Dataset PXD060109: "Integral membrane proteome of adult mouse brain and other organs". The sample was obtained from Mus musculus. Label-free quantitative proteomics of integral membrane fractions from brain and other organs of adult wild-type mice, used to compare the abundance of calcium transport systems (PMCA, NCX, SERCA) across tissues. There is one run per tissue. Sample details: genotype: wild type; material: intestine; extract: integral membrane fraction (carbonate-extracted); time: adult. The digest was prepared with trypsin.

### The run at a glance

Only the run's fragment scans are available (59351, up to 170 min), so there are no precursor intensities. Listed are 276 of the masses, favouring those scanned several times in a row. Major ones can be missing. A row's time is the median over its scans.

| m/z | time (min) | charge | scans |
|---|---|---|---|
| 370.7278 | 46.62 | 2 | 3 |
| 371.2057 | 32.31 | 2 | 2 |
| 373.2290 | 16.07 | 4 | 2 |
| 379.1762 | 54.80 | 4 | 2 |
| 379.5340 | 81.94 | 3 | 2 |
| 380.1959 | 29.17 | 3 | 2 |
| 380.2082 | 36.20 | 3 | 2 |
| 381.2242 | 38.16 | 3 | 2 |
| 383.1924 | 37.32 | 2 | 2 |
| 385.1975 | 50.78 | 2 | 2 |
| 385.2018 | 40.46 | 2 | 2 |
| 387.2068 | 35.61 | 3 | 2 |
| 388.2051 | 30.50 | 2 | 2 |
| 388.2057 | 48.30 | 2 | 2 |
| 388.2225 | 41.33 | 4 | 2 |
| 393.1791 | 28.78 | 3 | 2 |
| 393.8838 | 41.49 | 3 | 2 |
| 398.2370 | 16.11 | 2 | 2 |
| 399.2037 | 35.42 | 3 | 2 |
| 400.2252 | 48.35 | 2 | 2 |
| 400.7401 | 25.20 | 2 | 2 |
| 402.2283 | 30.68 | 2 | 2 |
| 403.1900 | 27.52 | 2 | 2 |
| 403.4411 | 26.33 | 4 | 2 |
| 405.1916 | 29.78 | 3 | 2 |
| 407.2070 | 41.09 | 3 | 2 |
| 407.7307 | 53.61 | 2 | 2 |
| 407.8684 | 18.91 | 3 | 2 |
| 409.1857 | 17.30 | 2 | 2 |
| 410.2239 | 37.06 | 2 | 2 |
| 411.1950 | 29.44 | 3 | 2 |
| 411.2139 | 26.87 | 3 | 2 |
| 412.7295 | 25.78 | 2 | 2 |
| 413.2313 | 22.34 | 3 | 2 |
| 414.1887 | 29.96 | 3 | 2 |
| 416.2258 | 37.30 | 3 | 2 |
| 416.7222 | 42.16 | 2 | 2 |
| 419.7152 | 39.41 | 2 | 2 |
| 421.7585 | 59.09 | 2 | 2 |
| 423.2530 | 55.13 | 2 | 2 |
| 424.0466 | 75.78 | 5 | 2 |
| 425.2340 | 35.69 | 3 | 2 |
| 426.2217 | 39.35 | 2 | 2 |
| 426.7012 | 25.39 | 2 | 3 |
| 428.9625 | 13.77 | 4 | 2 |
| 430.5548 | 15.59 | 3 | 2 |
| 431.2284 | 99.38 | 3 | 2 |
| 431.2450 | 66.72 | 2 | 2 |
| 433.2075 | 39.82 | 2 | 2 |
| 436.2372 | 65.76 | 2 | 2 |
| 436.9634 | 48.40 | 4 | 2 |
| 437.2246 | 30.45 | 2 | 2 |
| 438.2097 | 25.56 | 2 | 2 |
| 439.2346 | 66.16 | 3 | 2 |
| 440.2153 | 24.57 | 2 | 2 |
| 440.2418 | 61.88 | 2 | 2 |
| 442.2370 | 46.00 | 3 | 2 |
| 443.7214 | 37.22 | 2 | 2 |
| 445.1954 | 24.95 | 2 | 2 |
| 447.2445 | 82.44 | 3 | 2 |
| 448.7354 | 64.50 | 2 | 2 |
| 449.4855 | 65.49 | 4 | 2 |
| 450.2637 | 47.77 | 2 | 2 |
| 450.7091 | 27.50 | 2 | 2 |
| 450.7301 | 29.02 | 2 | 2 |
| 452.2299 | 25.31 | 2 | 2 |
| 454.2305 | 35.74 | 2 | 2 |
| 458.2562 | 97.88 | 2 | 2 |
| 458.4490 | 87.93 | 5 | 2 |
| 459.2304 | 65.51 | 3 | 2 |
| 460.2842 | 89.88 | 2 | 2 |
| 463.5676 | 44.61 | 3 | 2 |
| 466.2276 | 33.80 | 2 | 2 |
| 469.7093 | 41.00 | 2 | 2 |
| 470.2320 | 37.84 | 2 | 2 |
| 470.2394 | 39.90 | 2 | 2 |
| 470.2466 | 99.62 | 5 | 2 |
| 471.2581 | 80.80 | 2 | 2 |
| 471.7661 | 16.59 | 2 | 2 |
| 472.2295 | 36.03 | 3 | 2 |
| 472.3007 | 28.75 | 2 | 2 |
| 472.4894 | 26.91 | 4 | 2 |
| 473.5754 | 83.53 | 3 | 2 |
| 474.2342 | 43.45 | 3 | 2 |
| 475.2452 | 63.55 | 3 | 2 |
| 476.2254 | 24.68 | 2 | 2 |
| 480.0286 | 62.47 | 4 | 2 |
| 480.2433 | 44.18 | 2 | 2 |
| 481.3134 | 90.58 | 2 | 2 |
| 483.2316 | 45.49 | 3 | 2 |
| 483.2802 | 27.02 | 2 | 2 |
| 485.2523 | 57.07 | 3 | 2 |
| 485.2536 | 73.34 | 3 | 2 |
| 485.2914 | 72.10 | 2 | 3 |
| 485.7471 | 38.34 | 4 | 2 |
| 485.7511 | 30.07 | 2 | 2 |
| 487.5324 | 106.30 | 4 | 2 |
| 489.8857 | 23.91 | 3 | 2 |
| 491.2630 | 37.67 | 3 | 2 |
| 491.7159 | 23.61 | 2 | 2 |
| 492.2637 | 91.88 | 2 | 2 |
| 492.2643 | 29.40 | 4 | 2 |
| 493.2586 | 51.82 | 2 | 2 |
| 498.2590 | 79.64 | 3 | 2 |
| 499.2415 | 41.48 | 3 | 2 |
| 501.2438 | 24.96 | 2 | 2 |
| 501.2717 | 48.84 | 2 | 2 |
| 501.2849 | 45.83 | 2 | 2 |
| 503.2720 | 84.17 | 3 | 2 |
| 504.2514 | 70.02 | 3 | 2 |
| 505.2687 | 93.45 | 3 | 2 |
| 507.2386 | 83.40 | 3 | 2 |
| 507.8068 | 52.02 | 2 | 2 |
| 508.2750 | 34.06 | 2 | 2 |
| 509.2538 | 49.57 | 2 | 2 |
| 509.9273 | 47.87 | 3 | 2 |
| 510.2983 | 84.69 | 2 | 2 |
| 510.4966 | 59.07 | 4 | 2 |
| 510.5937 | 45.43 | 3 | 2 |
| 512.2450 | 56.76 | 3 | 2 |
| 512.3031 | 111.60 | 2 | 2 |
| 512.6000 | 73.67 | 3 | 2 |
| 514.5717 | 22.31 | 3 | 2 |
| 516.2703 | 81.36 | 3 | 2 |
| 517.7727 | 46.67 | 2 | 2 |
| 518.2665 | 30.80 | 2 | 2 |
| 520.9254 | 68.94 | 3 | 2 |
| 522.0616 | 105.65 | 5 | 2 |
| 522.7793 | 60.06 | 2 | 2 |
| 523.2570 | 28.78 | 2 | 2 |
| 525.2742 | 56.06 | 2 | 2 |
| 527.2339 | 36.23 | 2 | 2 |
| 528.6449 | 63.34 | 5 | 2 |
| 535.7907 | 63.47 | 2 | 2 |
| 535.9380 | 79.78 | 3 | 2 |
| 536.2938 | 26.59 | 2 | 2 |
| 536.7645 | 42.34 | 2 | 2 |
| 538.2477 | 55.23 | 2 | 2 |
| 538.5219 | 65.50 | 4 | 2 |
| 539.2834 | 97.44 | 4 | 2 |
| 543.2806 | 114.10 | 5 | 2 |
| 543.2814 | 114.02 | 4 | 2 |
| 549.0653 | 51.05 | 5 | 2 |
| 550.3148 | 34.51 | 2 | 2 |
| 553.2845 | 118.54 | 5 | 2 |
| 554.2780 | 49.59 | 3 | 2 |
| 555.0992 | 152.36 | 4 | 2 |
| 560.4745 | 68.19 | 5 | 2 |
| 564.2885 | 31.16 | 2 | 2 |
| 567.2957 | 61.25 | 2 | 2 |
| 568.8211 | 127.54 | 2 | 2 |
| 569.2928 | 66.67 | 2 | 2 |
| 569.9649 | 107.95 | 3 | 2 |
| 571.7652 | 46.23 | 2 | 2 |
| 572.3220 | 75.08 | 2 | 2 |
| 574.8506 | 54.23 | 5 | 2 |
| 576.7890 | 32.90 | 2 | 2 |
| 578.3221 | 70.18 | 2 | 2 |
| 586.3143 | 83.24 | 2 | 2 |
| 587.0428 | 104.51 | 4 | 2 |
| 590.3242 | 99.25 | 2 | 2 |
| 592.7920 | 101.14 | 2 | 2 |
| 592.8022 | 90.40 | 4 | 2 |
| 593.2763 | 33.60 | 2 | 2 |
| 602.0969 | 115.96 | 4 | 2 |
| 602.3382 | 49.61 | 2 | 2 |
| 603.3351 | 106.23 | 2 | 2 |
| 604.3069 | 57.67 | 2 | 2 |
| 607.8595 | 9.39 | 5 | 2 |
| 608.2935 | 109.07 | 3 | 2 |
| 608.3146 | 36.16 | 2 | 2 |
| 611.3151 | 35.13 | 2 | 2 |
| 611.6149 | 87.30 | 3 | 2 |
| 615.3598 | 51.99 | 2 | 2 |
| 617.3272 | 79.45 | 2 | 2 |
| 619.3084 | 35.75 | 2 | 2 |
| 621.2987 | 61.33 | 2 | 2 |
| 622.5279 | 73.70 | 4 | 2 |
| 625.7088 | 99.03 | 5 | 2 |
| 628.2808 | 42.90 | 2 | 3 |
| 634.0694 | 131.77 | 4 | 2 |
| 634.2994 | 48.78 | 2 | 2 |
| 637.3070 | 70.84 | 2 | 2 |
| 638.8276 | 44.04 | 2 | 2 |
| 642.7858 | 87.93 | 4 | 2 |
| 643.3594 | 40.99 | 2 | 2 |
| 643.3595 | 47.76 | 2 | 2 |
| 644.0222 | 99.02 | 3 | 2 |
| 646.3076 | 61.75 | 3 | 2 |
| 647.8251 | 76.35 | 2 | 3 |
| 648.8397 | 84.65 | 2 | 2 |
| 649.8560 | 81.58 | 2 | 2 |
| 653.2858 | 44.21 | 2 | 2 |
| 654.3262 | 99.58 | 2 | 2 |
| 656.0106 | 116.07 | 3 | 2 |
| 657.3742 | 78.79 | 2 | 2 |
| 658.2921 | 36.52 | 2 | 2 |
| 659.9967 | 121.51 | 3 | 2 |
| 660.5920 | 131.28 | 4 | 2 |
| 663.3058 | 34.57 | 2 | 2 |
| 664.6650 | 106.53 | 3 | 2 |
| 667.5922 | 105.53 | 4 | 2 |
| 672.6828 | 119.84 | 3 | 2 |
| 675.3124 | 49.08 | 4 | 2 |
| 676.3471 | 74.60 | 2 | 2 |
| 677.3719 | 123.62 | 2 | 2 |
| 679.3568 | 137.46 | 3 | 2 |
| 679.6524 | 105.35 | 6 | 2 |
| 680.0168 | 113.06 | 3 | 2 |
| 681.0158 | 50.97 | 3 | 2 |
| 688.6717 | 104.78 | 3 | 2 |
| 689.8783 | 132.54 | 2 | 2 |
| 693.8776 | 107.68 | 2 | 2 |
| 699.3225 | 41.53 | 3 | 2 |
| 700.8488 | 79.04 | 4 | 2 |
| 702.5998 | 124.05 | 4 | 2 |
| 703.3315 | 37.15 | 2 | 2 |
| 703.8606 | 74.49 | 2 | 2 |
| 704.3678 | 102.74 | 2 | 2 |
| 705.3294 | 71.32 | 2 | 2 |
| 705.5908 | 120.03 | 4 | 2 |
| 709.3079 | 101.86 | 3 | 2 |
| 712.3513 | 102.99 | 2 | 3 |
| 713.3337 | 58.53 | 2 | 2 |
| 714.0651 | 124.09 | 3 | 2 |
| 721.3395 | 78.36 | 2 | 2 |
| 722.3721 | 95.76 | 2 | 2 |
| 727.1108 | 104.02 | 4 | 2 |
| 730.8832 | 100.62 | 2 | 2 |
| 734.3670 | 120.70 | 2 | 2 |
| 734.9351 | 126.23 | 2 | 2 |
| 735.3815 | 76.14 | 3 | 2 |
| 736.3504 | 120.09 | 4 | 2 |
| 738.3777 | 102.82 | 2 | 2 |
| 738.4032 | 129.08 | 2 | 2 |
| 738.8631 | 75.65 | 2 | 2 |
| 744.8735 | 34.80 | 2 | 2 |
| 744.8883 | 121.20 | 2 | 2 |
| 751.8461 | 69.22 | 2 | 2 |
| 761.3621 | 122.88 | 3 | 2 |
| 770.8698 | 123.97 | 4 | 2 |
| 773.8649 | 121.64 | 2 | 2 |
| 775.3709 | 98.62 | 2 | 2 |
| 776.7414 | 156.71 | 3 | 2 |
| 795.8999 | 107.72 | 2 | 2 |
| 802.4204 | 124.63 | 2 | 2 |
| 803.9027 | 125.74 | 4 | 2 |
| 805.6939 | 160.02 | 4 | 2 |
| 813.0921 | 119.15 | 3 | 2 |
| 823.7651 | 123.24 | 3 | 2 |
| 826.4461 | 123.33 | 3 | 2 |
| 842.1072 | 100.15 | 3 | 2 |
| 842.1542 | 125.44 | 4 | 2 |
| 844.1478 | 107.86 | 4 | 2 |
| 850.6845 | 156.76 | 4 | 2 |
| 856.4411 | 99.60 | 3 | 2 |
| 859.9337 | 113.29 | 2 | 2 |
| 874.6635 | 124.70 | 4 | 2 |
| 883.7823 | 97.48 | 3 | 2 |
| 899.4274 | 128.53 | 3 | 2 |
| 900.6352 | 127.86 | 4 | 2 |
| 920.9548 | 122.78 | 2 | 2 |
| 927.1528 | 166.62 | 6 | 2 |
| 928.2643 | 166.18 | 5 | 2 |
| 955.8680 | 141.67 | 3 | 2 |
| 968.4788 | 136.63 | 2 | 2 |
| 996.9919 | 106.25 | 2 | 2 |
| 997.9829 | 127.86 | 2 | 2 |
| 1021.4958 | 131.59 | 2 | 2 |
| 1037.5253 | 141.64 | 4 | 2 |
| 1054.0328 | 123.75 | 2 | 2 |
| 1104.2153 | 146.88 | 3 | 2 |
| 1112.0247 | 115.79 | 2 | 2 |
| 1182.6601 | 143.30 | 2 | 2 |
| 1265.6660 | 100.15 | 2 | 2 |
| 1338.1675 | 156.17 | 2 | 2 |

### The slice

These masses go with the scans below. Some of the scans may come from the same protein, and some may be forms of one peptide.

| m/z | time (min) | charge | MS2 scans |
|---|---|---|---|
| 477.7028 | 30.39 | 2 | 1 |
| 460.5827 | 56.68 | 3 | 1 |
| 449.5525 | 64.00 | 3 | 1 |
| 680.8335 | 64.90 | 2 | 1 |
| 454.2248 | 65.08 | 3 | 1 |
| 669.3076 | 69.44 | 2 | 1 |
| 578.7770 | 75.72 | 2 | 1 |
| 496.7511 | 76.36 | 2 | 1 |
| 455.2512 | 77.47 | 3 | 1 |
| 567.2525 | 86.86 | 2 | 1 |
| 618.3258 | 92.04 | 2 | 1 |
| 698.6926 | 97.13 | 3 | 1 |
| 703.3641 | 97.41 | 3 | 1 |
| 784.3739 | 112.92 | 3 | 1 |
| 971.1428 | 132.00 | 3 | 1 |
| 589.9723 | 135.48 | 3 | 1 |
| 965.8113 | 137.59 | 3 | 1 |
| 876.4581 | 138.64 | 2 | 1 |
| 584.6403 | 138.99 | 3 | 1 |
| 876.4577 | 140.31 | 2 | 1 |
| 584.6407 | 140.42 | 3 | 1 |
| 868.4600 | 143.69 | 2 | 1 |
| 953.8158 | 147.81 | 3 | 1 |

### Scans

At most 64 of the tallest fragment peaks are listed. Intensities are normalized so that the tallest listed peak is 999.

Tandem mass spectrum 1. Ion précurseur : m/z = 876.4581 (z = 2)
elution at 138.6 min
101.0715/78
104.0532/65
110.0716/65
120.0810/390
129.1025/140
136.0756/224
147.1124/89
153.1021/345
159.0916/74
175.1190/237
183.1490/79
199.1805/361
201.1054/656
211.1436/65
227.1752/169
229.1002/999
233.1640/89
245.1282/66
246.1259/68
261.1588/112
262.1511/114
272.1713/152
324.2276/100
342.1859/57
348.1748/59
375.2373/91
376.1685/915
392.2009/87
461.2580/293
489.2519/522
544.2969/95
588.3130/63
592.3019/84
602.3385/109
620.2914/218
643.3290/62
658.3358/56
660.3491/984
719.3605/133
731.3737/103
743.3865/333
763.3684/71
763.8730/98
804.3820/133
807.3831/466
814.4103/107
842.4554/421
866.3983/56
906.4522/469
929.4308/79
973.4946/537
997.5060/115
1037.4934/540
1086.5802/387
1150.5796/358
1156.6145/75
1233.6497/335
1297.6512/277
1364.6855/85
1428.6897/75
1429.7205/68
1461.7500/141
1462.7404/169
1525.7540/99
Top hit: LLPMFLMVM[Oxidation]PGMISR, very strong
Interpreted peaks: 104.0532 immonium M, 120.0810 immonium F, 175.1190 y1, 199.1805 a2, 227.1752 b2, 245.1282 y2-NH3, 262.1511 y2, 324.2276 b3, 342.1859 int(LPM), 375.2373 y3, 376.1685 int(PMF), 392.2009 int(MFL), 489.2519 y4-NH3, 602.3385 b5, 620.2914 int(PMFLM), 643.3290 y6-NH3, 660.3491 y6, 719.3605 int(PMFLMV), 731.3737 y13-CH4SO 2+, 743.3865 y7-CH4SO, 763.3684 y13 2+, 763.8730 y13 2+ M+1, 807.3831 y7, 842.4554 y8-CH4SO, 906.4522 y8, 973.4946 y9-CH4SO, 1037.4934 y9, 1086.5802 y10-CH4SO, 1150.5796 y10, 1233.6497 y11-CH4SO, 1297.6512 y11, 1364.6855 y12-CH4SO, 1428.6897 y12, 1461.7500 y13-CH4SO, 1525.7540 y13

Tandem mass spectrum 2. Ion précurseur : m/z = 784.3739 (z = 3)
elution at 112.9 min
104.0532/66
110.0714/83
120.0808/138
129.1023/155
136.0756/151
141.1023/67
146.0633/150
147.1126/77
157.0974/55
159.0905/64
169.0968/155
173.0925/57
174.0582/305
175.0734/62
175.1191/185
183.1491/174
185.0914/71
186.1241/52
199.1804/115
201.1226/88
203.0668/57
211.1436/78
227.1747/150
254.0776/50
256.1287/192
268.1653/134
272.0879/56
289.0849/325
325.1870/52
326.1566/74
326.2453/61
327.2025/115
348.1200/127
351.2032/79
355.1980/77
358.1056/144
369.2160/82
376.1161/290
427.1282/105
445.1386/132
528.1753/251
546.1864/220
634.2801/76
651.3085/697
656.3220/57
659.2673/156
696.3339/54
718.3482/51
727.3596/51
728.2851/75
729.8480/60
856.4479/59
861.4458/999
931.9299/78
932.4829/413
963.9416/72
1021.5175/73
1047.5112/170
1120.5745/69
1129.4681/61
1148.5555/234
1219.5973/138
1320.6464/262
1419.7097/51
Top hit: [Acetyl]-MDSSTLSPAVTATDAPIPSYER, very strong
Interpreted peaks: 104.0532 immonium M, 136.0756 immonium Y, 141.1023 int(PA-CO), 146.0633 a1, 157.0974 int(SP-CO), 169.0968 int(PA), 173.0925 int(TA), 174.0582 b1, 175.1191 y1, 183.1491 int(PI-CO), 185.0914 int(SP), 201.1226 int(LS), 203.0668 int(DS), 211.1436 int(PI), 256.1287 int(SPA), 268.1653 int(PAV), 289.0849 b2, 326.1566 y5 2+, 348.1200 a3, 355.1980 int(SPAV), 358.1056 b3-H2O, 369.2160 int(LSPA), 376.1161 b3, 445.1386 b4-H2O, 546.1864 b5-H2O, 634.2801 y5-NH3, 651.3085 y5, 659.2673 b6-H2O, 861.4458 y7, 932.4829 y8, 1047.5112 y9, 1148.5555 y10, 1219.5973 y11, 1320.6464 y12, 1419.7097 y13

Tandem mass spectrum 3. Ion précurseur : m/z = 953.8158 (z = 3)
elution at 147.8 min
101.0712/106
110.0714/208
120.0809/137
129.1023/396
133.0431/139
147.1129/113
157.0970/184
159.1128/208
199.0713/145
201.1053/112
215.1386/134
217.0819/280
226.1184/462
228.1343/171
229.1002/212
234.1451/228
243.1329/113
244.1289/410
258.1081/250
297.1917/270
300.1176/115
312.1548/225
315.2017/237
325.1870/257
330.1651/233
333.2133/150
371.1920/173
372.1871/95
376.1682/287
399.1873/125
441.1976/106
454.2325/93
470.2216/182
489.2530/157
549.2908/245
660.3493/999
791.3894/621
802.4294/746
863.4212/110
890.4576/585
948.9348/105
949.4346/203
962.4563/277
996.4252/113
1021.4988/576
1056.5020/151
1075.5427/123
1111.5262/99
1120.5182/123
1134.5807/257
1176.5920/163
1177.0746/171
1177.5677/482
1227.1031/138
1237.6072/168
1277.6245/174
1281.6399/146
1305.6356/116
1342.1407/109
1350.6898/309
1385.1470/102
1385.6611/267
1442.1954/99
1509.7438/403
Top hit: AGC[Carbamidomethyl]TLC[Carbamidomethyl]GYLKLLPMFLMVMPGMISR, strong
Interpreted peaks: 101.0712 a2, 120.0809 immonium F, 133.0431 immonium C(cam), 376.1682 int(PMF), 489.2530 y4-NH3, 660.3493 y6, 791.3894 y7, 863.4212 b15 2+, 890.4576 y8, 996.4252 b9, 1021.4988 y9, 1134.5807 y10, 1237.6072 b11, 1281.6399 y11, 1350.6898 b12, 1509.7438 y13
Probable second peptide in the scan: VGSVQELSELSETVLETLHDAMHETLC[Carbamidomethyl]PGVTDVSK (4+), giving 147.1129 y1, 157.0970 b2, 234.1451 y2, 244.1289 b3, 333.2133 y3, 549.2908 y5, 802.4294 y8, 962.4563 y9, 1075.5427 y10, 1176.5920 y11, 1305.6356 y12

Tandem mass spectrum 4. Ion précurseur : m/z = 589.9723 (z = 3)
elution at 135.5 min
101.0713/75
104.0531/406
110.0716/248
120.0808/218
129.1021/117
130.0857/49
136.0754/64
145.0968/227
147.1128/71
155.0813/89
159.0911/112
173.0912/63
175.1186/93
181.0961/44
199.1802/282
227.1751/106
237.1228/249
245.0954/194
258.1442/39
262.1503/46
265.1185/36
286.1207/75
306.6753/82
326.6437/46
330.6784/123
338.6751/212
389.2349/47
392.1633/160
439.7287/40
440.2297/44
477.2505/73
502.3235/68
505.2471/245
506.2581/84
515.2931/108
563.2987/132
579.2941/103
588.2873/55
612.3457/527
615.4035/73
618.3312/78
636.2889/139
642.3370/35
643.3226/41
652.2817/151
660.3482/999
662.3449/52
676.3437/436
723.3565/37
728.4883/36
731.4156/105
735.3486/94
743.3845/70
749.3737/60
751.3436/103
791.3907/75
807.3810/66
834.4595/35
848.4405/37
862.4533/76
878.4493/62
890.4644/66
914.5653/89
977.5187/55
Compared with scan 1, this peptide measures about 15.99 Da heavier. Recurring here: that scan's b2, y1, y2 and y6. Moved by the same mass: that scan's b5 to 618.3312.
Top hit: LLPM[Oxidation]FLM[Oxidation]VMPGMISR, very strong
Interpreted peaks: 104.0531 immonium M, 120.0808 immonium F, 175.1186 y1, 199.1802 a2, 227.1751 b2, 262.1503 y2, 286.1207 int(MPG), 330.6784 y6 2+, 392.1633 int(PM[Oxidation]F), 505.2471 int(LPM[Oxidation]F), 563.2987 y5, 618.3312 b5, 642.3370 y6-H2O, 643.3226 y6-NH3, 652.2817 int(PM[Oxidation]FLM[Oxidation]), 660.3482 y6, 731.4156 b6, 791.3907 y7, 878.4493 b7, 890.4644 y8, 977.5187 b8

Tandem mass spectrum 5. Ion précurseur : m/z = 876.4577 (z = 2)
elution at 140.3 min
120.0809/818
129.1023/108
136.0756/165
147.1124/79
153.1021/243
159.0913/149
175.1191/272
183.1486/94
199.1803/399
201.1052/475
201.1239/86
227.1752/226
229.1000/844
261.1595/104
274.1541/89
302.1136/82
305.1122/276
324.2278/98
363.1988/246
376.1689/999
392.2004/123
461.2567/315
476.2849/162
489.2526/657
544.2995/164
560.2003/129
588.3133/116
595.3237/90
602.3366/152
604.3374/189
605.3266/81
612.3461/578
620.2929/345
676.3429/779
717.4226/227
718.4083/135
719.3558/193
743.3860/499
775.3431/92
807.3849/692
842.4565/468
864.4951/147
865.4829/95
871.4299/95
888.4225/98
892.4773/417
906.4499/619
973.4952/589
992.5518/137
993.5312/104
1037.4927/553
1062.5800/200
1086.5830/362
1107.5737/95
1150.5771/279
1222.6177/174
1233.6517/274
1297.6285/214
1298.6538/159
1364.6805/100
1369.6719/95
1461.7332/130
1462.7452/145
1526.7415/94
Same precursor as scan 1, but 2 min later. A modification may sit on another residue here, which would move the fragments between the two sites. The peaks in common include scan 1's b2, b3, b5, y1, y7, y8, y9 and y10.
Top hit: LLPMFLMVMPGM[Oxidation]ISR, very strong
Interpreted peaks: 120.0809 immonium F, 175.1191 y1, 199.1803 a2, 227.1752 b2, 324.2278 b3, 376.1689 int(PMF), 392.2004 int(MFL), 489.2526 int(LPMF), 602.3366 b5, 612.3461 y6-CH4SO, 620.2929 int(PMFLM), 676.3429 y6, 743.3860 y7-CH4SO, 807.3849 y7, 842.4565 y8-CH4SO, 906.4499 y8, 973.4952 y9-CH4SO, 1037.4927 y9, 1086.5830 y10-CH4SO, 1150.5771 y10, 1233.6517 y11-CH4SO, 1364.6805 y12-CH4SO, 1461.7332 y13-CH4SO, 1462.7452 y13-CH4SO M+1

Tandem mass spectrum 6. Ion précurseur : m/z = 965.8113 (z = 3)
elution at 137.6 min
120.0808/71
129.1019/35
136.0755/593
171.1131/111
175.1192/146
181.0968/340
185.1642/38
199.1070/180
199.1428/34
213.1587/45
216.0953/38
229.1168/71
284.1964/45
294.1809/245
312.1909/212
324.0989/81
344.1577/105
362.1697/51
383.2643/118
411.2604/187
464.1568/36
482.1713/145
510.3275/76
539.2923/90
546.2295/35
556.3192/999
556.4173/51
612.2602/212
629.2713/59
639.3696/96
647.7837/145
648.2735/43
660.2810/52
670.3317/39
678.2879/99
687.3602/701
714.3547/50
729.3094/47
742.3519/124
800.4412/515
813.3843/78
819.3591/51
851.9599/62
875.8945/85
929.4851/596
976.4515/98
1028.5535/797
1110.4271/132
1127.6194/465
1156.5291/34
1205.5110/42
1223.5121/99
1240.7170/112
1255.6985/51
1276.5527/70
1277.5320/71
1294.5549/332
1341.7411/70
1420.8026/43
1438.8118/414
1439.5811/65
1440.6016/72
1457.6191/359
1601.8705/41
Top hit: YC[Carbamidomethyl]GTPVGC[Carbamidomethyl]TNIAYPTLVVELMPNGLR, very strong
Interpreted peaks: 136.0755 immonium Y, 171.1131 int(GL), 175.1192 y1, 181.0968 int(TP-H2O), 185.1642 int(LV-CO), 199.1070 int(TP), 199.1428 int(VV), 213.1587 int(LV), 216.0953 int(TN), 229.1168 int(VE), 294.1809 int(PTL-H2O), 312.1909 int(PTL), 324.0989 b2, 344.1577 int(YPT-H2O), 362.1697 int(YPT), 411.2604 int(PTLV), 464.1568 b4-H2O, 482.1713 b4, 510.3275 int(PTLVV), 539.2923 y5-NH3, 556.3192 y5, 629.2713 int(PVGC[Carbamidomethyl]TN), 639.3696 int(PTLVVE), 660.2810 b6-H2O, 670.3317 y6-NH3, 678.2879 b6, 687.3602 y6, 800.4412 y7, 929.4851 y8, 1028.5535 y9, 1110.4271 b10, 1127.6194 y10, 1205.5110 b11-H2O, 1223.5121 b11, 1240.7170 y11, 1276.5527 b12-H2O, 1277.5320 b12-NH3, 1294.5549 b12, 1341.7411 y12, 1420.8026 y13-H2O, 1438.8118 y13, 1439.5811 b13-H2O, 1440.6016 b13-NH3, 1457.6191 b13, 1601.8705 y14

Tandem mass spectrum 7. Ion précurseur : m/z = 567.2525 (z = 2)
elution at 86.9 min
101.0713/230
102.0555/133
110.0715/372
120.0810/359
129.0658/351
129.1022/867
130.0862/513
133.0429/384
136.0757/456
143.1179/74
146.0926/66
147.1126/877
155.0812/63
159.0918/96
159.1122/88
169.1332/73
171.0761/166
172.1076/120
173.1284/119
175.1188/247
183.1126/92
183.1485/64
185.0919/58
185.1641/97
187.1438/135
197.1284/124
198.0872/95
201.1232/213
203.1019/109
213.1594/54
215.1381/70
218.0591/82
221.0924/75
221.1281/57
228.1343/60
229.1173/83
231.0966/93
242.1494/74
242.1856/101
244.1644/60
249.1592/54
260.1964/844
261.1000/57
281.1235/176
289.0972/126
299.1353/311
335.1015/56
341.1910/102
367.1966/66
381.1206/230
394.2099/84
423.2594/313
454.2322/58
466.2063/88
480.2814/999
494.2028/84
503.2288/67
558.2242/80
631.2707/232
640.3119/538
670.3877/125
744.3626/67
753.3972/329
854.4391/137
Top hit: AGC[Carbamidomethyl]TLC[Trioxidation]GYLK, strong
Interpreted peaks: 101.0713 a2, 129.0658 b2, 129.1022 y1-H2O, 130.0862 y1-NH3, 133.0429 immonium C(cam), 136.0757 immonium Y, 147.1126 y1, 187.1438 int(TL-CO), 197.1284 int(TL-H2O), 215.1381 int(TL), 218.0591 int(GC[Carbamidomethyl]), 221.0924 int(GY), 242.1856 y2-H2O, 260.1964 y2, 261.1000 a3, 289.0972 b3, 423.2594 y3, 480.2814 y4, 503.2288 b5, 631.2707 y5, 744.3626 y6

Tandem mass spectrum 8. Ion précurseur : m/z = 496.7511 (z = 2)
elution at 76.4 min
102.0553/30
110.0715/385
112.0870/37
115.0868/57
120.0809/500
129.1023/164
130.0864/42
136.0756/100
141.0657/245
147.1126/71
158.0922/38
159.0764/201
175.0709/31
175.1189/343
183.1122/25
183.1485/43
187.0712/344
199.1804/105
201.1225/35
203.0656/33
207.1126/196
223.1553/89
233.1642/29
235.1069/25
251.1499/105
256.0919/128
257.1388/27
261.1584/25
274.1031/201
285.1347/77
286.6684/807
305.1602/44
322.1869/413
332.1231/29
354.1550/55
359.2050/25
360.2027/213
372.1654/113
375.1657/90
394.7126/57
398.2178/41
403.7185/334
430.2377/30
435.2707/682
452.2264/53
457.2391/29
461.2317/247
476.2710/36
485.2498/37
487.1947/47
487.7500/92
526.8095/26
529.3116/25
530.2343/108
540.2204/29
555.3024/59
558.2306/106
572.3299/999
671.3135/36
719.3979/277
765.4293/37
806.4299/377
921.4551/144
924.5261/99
Top hit: ADSFHIFR, very strong
Interpreted peaks: 110.0715 immonium H, 112.0870 immonium R-NH3, 120.0809 immonium F, 158.0922 y1-NH3, 159.0764 a2, 175.0709 int(DS-CO), 175.1189 y1, 187.0712 b2, 203.0656 int(DS), 207.1126 int(SF-CO), 223.1553 int(HI-CO), 233.1642 int(IF-CO), 235.1069 int(SF), 251.1499 int(HI), 256.0919 b3-H2O, 257.1388 int(FH-CO), 261.1584 int(IF), 274.1031 b3, 285.1347 int(FH), 286.6684 y4 2+, 305.1602 y2-NH3, 322.1869 y2, 354.1550 int(SFH-H2O), 360.2027 y5 2+, 372.1654 int(SFH), 394.7126 y6-H2O 2+, 398.2178 int(FHI), 403.7185 y6 2+, 435.2707 y3, 452.2264 y7-H2O 2+, 461.2317 y7 2+, 485.2498 int(SFHI), 487.1947 int(DSFH), 487.7500 parent-H2O 2+, 530.2343 a5, 540.2204 b5-H2O, 555.3024 y4-NH3, 558.2306 b5, 572.3299 y4, 671.3135 b6, 719.3979 y5, 806.4299 y6, 921.4551 y7

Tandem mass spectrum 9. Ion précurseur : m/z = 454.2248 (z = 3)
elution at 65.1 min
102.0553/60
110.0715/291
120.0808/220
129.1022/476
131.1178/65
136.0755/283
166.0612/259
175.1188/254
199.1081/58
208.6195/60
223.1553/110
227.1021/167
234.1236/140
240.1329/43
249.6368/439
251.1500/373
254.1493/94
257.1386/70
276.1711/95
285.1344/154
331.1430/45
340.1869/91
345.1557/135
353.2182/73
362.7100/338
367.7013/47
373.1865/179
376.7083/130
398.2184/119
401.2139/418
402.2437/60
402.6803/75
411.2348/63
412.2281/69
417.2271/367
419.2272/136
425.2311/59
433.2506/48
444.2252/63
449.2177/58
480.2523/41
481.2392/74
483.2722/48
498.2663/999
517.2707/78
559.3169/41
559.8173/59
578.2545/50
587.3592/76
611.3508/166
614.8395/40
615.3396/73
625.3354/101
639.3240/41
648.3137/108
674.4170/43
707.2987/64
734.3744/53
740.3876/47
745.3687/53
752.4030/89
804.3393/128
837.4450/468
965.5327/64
Top hit: IAC[Carbamidomethyl]VLPEEC[Propionamide]QK, weak
Interpreted peaks: 102.0553 immonium E, 129.1022 y1-H2O, 345.1557 b3, 402.6803 y6 2+, 444.2252 b4, 449.2177 y3, 578.2545 y4, 707.2987 y5, 804.3393 y6

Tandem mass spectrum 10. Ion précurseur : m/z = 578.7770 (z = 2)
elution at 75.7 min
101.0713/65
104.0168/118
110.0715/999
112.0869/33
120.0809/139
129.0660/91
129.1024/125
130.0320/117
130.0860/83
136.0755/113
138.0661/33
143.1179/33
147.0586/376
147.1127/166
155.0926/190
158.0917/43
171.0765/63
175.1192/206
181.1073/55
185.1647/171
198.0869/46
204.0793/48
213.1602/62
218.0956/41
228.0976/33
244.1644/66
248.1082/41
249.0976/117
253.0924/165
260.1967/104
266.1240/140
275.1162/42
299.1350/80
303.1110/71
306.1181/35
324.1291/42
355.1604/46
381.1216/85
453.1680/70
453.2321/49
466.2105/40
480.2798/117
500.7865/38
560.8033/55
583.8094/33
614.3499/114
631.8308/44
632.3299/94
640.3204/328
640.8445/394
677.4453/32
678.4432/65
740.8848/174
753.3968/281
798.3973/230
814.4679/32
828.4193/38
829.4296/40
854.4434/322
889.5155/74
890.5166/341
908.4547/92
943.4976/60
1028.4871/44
Against scan 7, the neutral mass is about 23.05 Da heavier. Recurring here: that scan's b2, y1, y2 and y4.
Top hit: AGC[Propionamide]TLC[Carbamidomethyl]GYLK, strong
Interpreted peaks: 101.0713 a2, 129.0660 b2, 129.1024 y1-H2O, 130.0860 y1-NH3, 136.0755 immonium Y, 147.1127 y1, 260.1967 y2, 275.1162 a3, 303.1110 b3, 381.1216 int(C[Carbamidomethyl]GY), 480.2798 y4, 753.3968 y6, 854.4434 y7, 1028.4871 y8

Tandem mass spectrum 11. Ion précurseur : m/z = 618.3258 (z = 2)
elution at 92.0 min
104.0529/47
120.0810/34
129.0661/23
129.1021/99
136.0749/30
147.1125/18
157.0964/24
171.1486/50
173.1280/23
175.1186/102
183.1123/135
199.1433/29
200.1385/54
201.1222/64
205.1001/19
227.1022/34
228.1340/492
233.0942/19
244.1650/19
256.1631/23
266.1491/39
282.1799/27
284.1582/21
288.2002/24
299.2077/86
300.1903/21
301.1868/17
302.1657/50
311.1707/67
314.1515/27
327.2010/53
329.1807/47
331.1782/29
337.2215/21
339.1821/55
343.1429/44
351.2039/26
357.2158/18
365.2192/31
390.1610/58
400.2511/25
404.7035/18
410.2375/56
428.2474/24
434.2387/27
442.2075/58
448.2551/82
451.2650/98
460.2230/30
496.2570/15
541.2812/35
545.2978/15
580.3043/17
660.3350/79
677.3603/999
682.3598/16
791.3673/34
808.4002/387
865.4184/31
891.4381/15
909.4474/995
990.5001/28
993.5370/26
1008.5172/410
Top hit: AGVVTMPEYLR, very strong
Interpreted peaks: 104.0529 immonium M, 129.0661 b2, 129.1021 int(GV-CO), 136.0749 immonium Y, 157.0964 int(GV), 171.1486 int(VV-CO), 173.1280 int(VT-CO), 175.1186 y1, 183.1123 int(VT-H2O), 199.1433 int(VV), 200.1385 a3, 201.1222 int(VT), 205.1001 int(TM-CO), 227.1022 int(PE), 228.1340 b3, 233.0942 int(TM), 256.1631 int(GVV), 282.1799 int(VVT-H2O), 288.2002 y2, 299.2077 a4, 300.1903 int(VVT), 327.2010 b4, 339.1821 y5 2+, 400.2511 a5, 404.7035 y6 2+, 410.2375 b5-H2O, 428.2474 b5, 434.2387 y3-NH3, 451.2650 y3, 541.2812 b6-H2O, 580.3043 y4, 660.3350 y5-NH3, 677.3603 y5, 791.3673 y6-NH3, 808.4002 y6, 891.4381 y7-H2O, 909.4474 y7, 990.5001 y8-H2O, 1008.5172 y8

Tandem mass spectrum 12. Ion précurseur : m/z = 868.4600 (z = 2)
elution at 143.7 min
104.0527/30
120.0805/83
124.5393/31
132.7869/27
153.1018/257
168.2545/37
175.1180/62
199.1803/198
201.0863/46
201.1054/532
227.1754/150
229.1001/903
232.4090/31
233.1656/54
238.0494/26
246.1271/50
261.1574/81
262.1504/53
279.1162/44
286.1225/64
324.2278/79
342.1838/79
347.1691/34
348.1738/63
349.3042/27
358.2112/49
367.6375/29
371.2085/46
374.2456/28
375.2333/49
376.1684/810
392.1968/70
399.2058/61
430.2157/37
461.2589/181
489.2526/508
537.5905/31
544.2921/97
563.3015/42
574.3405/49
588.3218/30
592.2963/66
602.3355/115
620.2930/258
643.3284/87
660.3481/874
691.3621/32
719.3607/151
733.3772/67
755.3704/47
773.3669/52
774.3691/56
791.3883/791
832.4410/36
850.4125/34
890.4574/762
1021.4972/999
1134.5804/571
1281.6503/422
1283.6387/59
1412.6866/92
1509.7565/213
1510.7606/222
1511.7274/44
Against scan 5, this peptide measures about 16.00 Da lighter. The peaks in common include scan 5's b2, b3, b5 and y1. Moved by the same mass: that scan's y6 to 660.3481, y7 to 791.3883, y8 to 890.4574, y9 to 1021.4972, y10 to 1134.5804.
Top hit: LLPMFLMVMPGMISR, very strong
Interpreted peaks: 104.0527 immonium M, 120.0805 immonium F, 175.1180 y1, 199.1803 a2, 201.1054 int(PM-CO), 227.1754 b2, 229.1001 int(PM), 233.1656 int(FL-CO), 261.1574 int(FL), 262.1504 y2, 279.1162 int(MF), 286.1225 int(MPG), 324.2278 b3, 342.1838 int(LPM), 358.2112 y3-NH3, 375.2333 y3, 376.1684 int(PMF), 392.1968 int(MFL), 399.2058 int(PGMI), 489.2526 y4-NH3, 563.3015 y5, 574.3405 a5, 602.3355 b5, 620.2930 int(PMFLM), 660.3481 y6, 719.3607 int(PMFLMV), 755.3704 y13 2+, 774.3691 y7-NH3, 791.3883 y7, 890.4574 y8, 1021.4972 y9, 1134.5804 y10, 1281.6503 y11, 1412.6866 y12

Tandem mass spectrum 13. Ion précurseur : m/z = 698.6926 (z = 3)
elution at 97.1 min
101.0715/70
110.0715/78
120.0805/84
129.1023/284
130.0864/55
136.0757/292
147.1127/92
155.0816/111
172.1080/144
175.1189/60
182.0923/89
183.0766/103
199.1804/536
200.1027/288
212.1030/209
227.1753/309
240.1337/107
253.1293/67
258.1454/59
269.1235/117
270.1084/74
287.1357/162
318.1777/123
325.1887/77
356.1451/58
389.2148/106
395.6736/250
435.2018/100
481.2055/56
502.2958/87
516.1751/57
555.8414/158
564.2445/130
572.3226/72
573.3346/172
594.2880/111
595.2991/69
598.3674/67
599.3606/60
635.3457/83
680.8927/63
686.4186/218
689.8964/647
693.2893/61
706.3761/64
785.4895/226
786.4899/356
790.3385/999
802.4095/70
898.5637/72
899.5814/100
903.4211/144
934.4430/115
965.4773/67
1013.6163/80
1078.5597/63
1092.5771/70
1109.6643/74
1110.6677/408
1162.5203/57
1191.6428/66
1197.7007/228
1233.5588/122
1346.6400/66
Top hit: ILYTEKIAC[Carbamidomethyl]VLPEEC[Carbamidomethyl]QK, very strong
Interpreted peaks: 101.0715 immonium Q, 129.1023 y1-H2O, 130.0864 y1-NH3, 136.0757 immonium Y, 147.1127 y1, 199.1804 a2, 227.1753 b2, 258.1454 y2-NH3, 356.1451 int(PEE), 395.6736 y6 2+, 435.2018 y3, 516.1751 int(PEEC[Carbamidomethyl]), 564.2445 y4, 693.2893 y5, 790.3385 y6, 903.4211 y7, 934.4430 y15 2+, 965.4773 b16-H2O 2+, 1092.5771 b9, 1162.5203 y9, 1191.6428 b10, 1233.5588 y10, 1346.6400 y11
Probable second peptide in the scan: QASPNIVIALAGNK (2+), giving 200.1027 b2, 287.1357 b3, 318.1777 y3, 389.2148 y4, 502.2958 y5, 573.3346 y6, 686.4186 y7, 785.4895 y8, 1109.6643 y11

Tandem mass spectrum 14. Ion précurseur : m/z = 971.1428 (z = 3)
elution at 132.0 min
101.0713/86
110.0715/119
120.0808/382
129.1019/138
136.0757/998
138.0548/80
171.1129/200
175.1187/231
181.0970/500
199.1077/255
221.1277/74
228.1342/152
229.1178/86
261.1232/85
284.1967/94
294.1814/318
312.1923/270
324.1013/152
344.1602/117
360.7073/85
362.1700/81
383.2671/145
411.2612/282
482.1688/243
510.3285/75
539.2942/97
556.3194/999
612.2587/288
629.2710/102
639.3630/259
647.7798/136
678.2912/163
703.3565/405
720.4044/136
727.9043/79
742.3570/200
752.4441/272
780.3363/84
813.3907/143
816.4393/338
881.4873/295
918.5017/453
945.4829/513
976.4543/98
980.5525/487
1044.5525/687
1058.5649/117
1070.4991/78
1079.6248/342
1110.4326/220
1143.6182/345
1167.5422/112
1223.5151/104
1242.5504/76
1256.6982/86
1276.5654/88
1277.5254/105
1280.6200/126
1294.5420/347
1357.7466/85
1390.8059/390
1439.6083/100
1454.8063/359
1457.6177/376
Relative to scan 6, the neutral mass is about 15.99 Da heavier. The peaks in common include scan 6's b4, b6, b10, b11, b12, b13, y1 and y5. Moved by the same mass: scan 6's y6 to 703.3565, y7 to 816.4393, y8 to 945.4829, y9 to 1044.5525, y10 to 1143.6182.
Top hit: YC[Carbamidomethyl]GTPVGC[Carbamidomethyl]TNIAYPTLVVELM[Oxidation]PNGLR, very strong
Interpreted peaks: 136.0757 immonium Y, 171.1129 int(GL), 175.1187 y1, 181.0970 int(TP-H2O), 199.1077 int(TP), 228.1342 int(NI), 229.1178 int(VE), 261.1232 int(YP), 294.1814 int(PTL-H2O), 312.1923 int(PTL), 324.1013 b2, 344.1602 int(YPT-H2O), 362.1700 int(YPT), 411.2612 int(PTLV), 482.1688 b4, 510.3285 int(PTLVV), 539.2942 y5-NH3, 556.3194 y5, 629.2710 int(PVGC[Carbamidomethyl]TN), 678.2912 b6, 703.3565 y6, 727.9043 y13 2+, 752.4441 y7-CH4SO, 816.4393 y7, 881.4873 y8-CH4SO, 945.4829 y8, 980.5525 y9-CH4SO, 1044.5525 y9, 1079.6248 y10-CH4SO, 1110.4326 b10, 1143.6182 y10, 1223.5151 b11, 1256.6982 y11, 1277.5254 b12-NH3, 1294.5420 b12, 1357.7466 y12, 1390.8059 y13-CH4SO, 1439.6083 b13-H2O, 1454.8063 y13, 1457.6177 b13

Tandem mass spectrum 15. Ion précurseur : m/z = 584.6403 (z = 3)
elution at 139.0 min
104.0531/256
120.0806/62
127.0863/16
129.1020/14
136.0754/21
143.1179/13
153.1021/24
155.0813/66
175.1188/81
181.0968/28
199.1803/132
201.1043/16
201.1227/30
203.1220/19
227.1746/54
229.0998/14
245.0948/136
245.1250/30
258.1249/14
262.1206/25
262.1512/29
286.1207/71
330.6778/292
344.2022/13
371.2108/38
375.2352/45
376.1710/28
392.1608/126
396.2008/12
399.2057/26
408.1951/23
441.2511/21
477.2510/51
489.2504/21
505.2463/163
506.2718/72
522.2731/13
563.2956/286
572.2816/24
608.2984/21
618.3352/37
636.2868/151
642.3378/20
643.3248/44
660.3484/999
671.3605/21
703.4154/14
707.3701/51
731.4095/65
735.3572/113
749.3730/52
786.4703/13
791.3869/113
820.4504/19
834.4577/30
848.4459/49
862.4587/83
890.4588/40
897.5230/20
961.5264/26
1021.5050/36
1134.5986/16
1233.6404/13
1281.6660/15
The same neutral mass as scan 1, in a different charge state and at about the same time. A modification may sit on another residue here, which would move the fragments between the two sites. Recurring here: that scan's b2, y1, y2, y3 and y6.
Top hit: LLPM[Oxidation]FLMVMPGMISR, very strong
Interpreted peaks: 104.0531 immonium M, 120.0806 immonium F, 127.0863 int(PG-CO), 155.0813 int(PG), 175.1188 y1, 199.1803 a2, 201.1043 int(MP-CO), 201.1227 int(IS), 227.1746 b2, 229.0998 int(MP), 245.0948 int(PM[Oxidation]), 245.1250 y2-NH3, 262.1512 y2, 286.1207 int(MPG), 330.6778 y6 2+, 344.2022 int(LMV), 375.2352 y3, 392.1608 int(PM[Oxidation]F), 396.2008 y7 2+, 399.2057 int(PGMI), 408.1951 int(M[Oxidation]FL), 489.2504 y4-NH3, 505.2463 int(LPM[Oxidation]F), 506.2718 y4, 563.2956 y5, 618.3352 b5, 636.2868 int(PM[Oxidation]FLM), 642.3378 y6-H2O, 643.3248 y6-NH3, 660.3484 y6, 731.4095 b6, 735.3572 int(PM[Oxidation]FLMV), 791.3869 y7, 834.4577 a7, 862.4587 b7, 890.4588 y8, 897.5230 b8-CH4SO, 961.5264 b8, 1021.5050 y9, 1134.5986 y10, 1281.6660 y11

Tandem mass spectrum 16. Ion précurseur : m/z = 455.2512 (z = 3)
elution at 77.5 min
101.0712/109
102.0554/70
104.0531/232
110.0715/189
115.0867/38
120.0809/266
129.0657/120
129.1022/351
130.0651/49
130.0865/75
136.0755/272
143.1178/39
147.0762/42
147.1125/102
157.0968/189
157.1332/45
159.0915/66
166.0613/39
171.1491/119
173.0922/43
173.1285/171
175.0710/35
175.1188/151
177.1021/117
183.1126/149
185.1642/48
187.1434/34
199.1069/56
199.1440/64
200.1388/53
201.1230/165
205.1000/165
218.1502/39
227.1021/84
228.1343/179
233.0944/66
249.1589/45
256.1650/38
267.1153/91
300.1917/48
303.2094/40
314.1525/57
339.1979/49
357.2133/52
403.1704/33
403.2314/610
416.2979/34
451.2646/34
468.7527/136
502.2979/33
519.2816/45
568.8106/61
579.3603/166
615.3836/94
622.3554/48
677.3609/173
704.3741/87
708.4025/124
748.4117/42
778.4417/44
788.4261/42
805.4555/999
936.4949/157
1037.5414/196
Against scan 11, the neutral mass is about 128.09 Da heavier. Shared peaks include that scan's b2 and b3. Shifted by that mass, divided by the ion's charge: scan 11's y2 to 416.2979 (y3 here), y3 to 579.3603 (y4 here), y4 to 708.4025 (y5 here), y5 to 805.4555 (y6 here), y5 2+ to 403.2314 (y6 2+ here).
Top hit: AGVVTMPEYLRK, very strong
Interpreted peaks: 101.0712 a2, 102.0554 immonium E, 104.0531 immonium M, 129.0657 b2, 129.1022 y1-H2O, 130.0865 y1-NH3, 136.0755 immonium Y, 147.1125 y1, 157.0968 int(GV), 171.1491 int(VV-CO), 173.1285 int(VT-CO), 183.1126 int(VT-H2O), 199.1069 int(PE-CO), 199.1440 int(VV), 200.1388 a3, 201.1230 int(VT), 205.1000 int(TM-CO), 227.1021 int(PE), 228.1343 b3, 233.0944 int(TM), 256.1650 int(GVV), 300.1917 int(VVT), 357.2133 int(GVVT), 403.2314 y6 2+, 416.2979 y3, 468.7527 y7 2+, 568.8106 y9 2+, 579.3603 y4, 708.4025 y5, 788.4261 y6-NH3, 805.4555 y6, 936.4949 y7, 1037.5414 y8

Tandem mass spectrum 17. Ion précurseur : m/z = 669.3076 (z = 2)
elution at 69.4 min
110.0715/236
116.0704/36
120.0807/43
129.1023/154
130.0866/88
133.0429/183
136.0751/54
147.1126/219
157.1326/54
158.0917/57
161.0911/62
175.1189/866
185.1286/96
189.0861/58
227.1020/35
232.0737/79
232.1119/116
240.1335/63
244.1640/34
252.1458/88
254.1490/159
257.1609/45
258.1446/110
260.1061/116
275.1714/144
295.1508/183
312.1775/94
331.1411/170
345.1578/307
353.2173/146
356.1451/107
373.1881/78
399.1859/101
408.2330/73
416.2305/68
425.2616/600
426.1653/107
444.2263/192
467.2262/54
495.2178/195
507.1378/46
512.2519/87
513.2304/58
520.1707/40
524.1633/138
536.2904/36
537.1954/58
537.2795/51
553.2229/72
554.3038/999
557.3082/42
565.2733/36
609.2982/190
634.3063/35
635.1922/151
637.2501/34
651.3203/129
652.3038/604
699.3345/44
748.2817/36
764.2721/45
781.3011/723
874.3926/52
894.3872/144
Top hit: IAC[Carbamidomethyl]VLPEEC[Trioxidation]QK, strong
Interpreted peaks: 129.1023 y1-H2O, 130.0866 y1-NH3, 133.0429 immonium C(cam), 147.1126 y1, 157.1326 a2, 185.1286 b2, 257.1609 y2-H2O, 258.1446 y2-NH3, 275.1714 y2, 331.1411 int(AC[Carbamidomethyl]V), 345.1578 b3, 356.1451 int(PEE), 373.1881 int(C[Carbamidomethyl]VL), 416.2305 a4, 426.1653 y3, 444.2263 b4, 507.1378 int(PEEC[Trioxidation]), 537.1954 y4-H2O, 557.3082 b5, 635.1922 int(PEEC[Trioxidation]Q), 764.2721 y6-NH3, 781.3011 y6, 894.3872 y7

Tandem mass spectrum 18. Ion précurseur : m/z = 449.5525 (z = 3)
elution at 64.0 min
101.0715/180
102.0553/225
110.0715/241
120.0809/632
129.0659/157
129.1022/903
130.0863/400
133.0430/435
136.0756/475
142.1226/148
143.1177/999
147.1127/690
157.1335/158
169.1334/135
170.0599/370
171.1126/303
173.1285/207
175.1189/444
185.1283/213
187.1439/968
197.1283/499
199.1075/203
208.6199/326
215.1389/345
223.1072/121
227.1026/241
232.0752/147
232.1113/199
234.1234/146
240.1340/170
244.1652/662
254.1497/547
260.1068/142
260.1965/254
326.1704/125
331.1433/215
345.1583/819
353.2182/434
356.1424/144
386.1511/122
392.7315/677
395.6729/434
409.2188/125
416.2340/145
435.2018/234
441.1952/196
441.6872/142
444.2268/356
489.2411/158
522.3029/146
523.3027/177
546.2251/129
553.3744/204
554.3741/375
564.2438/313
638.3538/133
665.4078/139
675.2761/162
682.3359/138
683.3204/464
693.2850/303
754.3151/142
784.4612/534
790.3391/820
Against scan 17, the neutral mass is about 9.04 Da heavier. The peaks in common include that scan's b2, b3, b4 and y1. Shifted by that mass: that scan's y3 to 435.2018, y6 to 790.3391.
Top hit: IAC[Carbamidomethyl]VLPEEC[Carbamidomethyl]QK, very strong
Interpreted peaks: 101.0715 immonium Q, 102.0553 immonium E, 129.1022 y1-H2O, 130.0863 y1-NH3, 133.0430 immonium C(cam), 147.1127 y1, 157.1335 a2, 185.1283 b2, 331.1433 int(AC[Carbamidomethyl]V), 345.1583 b3, 356.1424 int(PEE), 395.6729 y6 2+, 416.2340 a4, 435.2018 y3, 444.2268 b4, 564.2438 y4, 675.2761 y5-H2O, 693.2850 y5, 790.3391 y6

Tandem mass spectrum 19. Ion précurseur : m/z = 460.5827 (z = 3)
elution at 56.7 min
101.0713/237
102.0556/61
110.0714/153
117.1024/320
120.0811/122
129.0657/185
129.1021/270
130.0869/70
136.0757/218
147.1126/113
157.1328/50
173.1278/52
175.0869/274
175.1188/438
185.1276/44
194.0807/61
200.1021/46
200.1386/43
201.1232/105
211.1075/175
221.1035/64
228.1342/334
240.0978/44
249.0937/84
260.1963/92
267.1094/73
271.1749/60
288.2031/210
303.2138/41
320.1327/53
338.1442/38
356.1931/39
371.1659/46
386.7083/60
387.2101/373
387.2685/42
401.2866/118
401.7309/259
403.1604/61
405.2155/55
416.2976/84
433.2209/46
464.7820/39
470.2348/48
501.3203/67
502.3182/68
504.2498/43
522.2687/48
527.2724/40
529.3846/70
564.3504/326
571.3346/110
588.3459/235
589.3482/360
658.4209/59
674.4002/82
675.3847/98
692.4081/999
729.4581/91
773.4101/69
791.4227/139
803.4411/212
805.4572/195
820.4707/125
Compared with scan 16, the neutral mass is about 15.99 Da heavier. The peaks in common include that scan's b2, b3, y1, y3 and y6.
Top hit: AGVVTM[Oxidation]PEYLRK, very strong
Interpreted peaks: 101.0713 a2, 102.0556 immonium E, 129.0657 b2, 129.1021 y1-H2O, 130.0869 y1-NH3, 136.0757 immonium Y, 147.1126 y1, 200.1386 a3, 228.1342 b3, 303.2138 y2, 416.2976 y3, 527.2724 y8 2+, 805.4572 y6
Probable second peptide in the scan: VQQYIIR (2+), giving 175.1188 y1, 288.2031 y2, 356.1931 b3, 401.2866 y3, 564.3504 y4, 692.4081 y5, 820.4707 y6

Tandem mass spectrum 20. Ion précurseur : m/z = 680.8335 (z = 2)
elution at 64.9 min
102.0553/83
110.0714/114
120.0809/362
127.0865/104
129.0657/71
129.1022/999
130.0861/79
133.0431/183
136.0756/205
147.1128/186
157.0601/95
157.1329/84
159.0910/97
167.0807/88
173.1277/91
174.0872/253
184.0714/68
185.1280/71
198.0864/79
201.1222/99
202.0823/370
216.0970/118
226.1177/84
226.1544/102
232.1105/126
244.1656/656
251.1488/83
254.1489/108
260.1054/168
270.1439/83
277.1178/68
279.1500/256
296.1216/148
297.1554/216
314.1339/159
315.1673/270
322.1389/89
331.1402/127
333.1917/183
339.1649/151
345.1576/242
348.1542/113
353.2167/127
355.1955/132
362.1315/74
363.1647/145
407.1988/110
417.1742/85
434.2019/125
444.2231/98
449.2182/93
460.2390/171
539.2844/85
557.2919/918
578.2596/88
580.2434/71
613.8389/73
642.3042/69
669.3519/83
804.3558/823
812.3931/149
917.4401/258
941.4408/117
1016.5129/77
Relative to scan 18, this peptide measures about 14.02 Da heavier. Shared peaks include scan 18's b2, b3, b4 and y1. Shifted by that mass: that scan's y3 to 449.2182, y4 to 578.2596, y6 to 804.3558.
Top hit: IAC[Carbamidomethyl]VLPEEC[Propionamide]QK, moderate
Interpreted peaks: 102.0553 immonium E, 129.1022 y1-H2O, 130.0861 y1-NH3, 133.0431 immonium C(cam), 147.1128 y1, 157.1329 a2, 185.1280 b2, 345.1576 b3, 444.2231 b4, 449.2182 y3, 578.2596 y4, 804.3558 y6, 917.4401 y7, 1016.5129 y8

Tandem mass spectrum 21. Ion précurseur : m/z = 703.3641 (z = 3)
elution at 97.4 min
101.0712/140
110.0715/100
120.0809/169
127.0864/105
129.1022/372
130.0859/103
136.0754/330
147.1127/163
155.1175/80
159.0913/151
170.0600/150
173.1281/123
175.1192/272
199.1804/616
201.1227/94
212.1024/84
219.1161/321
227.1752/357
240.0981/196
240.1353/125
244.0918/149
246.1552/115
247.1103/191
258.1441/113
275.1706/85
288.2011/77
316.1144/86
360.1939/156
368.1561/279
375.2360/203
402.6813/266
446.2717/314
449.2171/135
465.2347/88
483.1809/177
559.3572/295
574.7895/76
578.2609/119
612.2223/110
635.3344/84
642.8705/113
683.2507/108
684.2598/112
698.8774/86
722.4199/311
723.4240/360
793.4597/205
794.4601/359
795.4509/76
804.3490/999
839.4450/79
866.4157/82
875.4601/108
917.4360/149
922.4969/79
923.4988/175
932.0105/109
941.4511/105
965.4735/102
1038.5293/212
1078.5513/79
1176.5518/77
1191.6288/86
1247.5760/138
Relative to scan 13, the neutral mass is about 14.01 Da heavier. The peaks in common include that scan's b2, b10 and y1. Moved by the same mass, divided by the ion's charge: scan 13's y3 to 449.2171, y4 to 578.2609, y6 to 804.3490, y6 2+ to 402.6813, y7 to 917.4360.
Top hit: ILYTEKIAC[Carbamidomethyl]VLPEEC[Propionamide]QK, strong
Interpreted peaks: 101.0712 immonium Q, 129.1022 y1-H2O, 130.0859 y1-NH3, 136.0754 immonium Y, 147.1127 y1, 199.1804 a2, 227.1752 b2, 258.1441 y2-NH3, 275.1706 y2, 402.6813 y6 2+, 449.2171 y3, 578.2609 y4, 804.3490 y6, 917.4360 y7, 941.4511 y15 2+, 1176.5518 y9, 1191.6288 b10, 1247.5760 y10

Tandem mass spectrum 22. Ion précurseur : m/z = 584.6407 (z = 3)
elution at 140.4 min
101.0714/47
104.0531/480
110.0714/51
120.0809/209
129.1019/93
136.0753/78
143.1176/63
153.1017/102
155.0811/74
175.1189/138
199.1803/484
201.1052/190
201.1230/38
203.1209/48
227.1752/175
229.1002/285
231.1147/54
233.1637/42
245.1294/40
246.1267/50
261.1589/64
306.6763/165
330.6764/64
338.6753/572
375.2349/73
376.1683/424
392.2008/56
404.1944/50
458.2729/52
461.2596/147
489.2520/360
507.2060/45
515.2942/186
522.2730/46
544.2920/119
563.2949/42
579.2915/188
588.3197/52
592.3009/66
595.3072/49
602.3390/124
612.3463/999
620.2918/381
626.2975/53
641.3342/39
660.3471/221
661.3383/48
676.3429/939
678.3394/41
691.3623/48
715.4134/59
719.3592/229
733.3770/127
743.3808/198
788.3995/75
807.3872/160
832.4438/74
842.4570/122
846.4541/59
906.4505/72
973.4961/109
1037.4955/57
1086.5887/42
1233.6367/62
Same neutral mass as scan 5, in a different charge state and at about the same time. Recurring here: scan 5's b2, b5, y1, y6, y7, y8 and y9.
Top hit: LLPMFLMVMPGM[Oxidation]ISR, very strong
Interpreted peaks: 104.0531 immonium M, 120.0809 immonium F, 175.1189 y1, 199.1803 a2, 227.1752 b2, 306.6763 y6-CH4SO 2+, 338.6753 y6 2+, 375.2349 y3, 376.1683 int(PMF), 392.2008 int(MFL), 404.1944 y7 2+, 458.2729 y4-CH4SO, 489.2520 int(LPMF), 515.2942 y5-CH4SO, 522.2730 y4, 579.2915 y5, 602.3390 b5, 612.3463 y6-CH4SO, 620.2918 int(PMFLM), 676.3429 y6, 715.4134 b6, 719.3592 int(PMFLMV), 807.3872 y7, 842.4570 y8-CH4SO, 846.4541 b7, 906.4505 y8, 973.4961 y9-CH4SO, 1037.4955 y9

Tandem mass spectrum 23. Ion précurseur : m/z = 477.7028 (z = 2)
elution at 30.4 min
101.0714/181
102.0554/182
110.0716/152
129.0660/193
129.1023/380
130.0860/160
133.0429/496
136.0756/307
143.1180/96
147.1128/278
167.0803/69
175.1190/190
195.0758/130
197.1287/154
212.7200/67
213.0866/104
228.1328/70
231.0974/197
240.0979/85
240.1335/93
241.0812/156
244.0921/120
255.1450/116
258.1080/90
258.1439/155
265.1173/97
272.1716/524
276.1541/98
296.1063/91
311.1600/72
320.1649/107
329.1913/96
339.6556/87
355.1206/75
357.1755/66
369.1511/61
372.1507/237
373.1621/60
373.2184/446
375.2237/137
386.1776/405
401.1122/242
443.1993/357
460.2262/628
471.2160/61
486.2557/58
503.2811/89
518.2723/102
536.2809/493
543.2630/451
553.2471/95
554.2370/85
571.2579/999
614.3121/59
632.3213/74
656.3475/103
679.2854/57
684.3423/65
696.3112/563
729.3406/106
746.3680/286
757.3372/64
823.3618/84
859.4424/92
Top hit: EEC[Carbamidomethyl]YTPR, very strong
Interpreted peaks: 102.0554 a1, 133.0429 immonium C(cam), 136.0756 immonium Y, 175.1190 y1, 231.0974 a2, 241.0812 b2-H2O, 255.1450 y2-NH3, 272.1716 y2, 339.6556 y5-H2O 2+, 373.2184 y3, 401.1122 b3-H2O, 518.2723 y4-H2O, 536.2809 y4, 679.2854 y5-NH3, 696.3112 y5
Probable second peptide in the scan: RGGDGQINEQVEK (3+), giving 147.1128 y1, 276.1541 y2, 375.2237 y3, 386.1776 b4, 443.1993 b5, 503.2811 y4, 571.2579 b6, 632.3213 y5, 684.3423 b7, 746.3680 y6

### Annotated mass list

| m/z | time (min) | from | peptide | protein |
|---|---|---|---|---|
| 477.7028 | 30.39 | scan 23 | EEC[Carbamidomethyl]YTPR | Slc5a1 |
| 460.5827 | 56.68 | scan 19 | AGVVTM[Oxidation]PEYLRK | Slc5a1 |
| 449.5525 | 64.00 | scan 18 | IAC[Carbamidomethyl]VLPEEC[Carbamidomethyl]QK | Slc5a1 |
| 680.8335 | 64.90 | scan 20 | IAC[Carbamidomethyl]VLPEEC[Propionamide]QK (uncertain) | Slc5a1, if the peptide is right |
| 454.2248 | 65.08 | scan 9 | IAC[Carbamidomethyl]VLPEEC[Propionamide]QK (only a guess) | Slc5a1, if the peptide is right |
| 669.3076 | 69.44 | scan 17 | IAC[Carbamidomethyl]VLPEEC[Trioxidation]QK | Slc5a1 |
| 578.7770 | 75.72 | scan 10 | AGC[Propionamide]TLC[Carbamidomethyl]GYLK | a variant or close relative of Slc5a1 |
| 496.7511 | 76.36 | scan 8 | ADSFHIFR | Slc5a1 |
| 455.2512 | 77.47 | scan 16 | AGVVTMPEYLRK | Slc5a1 |
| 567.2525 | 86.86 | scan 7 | AGC[Carbamidomethyl]TLC[Trioxidation]GYLK | a variant or close relative of Slc5a1 |
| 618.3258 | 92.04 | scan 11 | AGVVTMPEYLR | Slc5a1 |
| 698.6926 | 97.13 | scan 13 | ILYTEKIAC[Carbamidomethyl]VLPEEC[Carbamidomethyl]QK | Slc5a1 |
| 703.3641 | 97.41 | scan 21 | ILYTEKIAC[Carbamidomethyl]VLPEEC[Propionamide]QK | Slc5a1 |
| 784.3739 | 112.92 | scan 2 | [Acetyl]-MDSSTLSPAVTATDAPIPSYER | Slc5a1 |
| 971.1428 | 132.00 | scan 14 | YC[Carbamidomethyl]GTPVGC[Carbamidomethyl]TNIAYPTLVVELM[Oxidation]PNGLR | Slc5a1 |
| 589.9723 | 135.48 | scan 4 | LLPM[Oxidation]FLM[Oxidation]VMPGMISR | Slc5a1 (or a close relative) |
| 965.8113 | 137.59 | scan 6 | YC[Carbamidomethyl]GTPVGC[Carbamidomethyl]TNIAYPTLVVELMPNGLR | Slc5a1 |
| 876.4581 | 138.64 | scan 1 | LLPMFLMVM[Oxidation]PGMISR | Slc5a1 (or a close relative) |
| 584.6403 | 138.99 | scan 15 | LLPM[Oxidation]FLMVMPGMISR | Slc5a1 (or a close relative) |
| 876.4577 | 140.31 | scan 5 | LLPMFLMVMPGM[Oxidation]ISR | Slc5a1 (or a close relative) |
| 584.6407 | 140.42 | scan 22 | LLPMFLMVMPGM[Oxidation]ISR | Slc5a1 (or a close relative) |
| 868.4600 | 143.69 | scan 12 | LLPMFLMVMPGMISR | Slc5a1 (or a close relative) |
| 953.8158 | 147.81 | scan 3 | AGC[Carbamidomethyl]TLC[Carbamidomethyl]GYLKLLPMFLMVMPGMISR | a variant or close relative of Slc5a1 |

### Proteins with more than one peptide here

- Scans 1, 2, 3, 4, 5, 6, 7, 8, 10, 11, 12, 13, 14, 15, 16, 17, 18, 19, 21, 22 and 23: 11 peptides of Sodium/glucose cotransporter 1 (Slc5a1, Q8C3K6) or of its close relatives. Scans 9 and 20 may belong here too.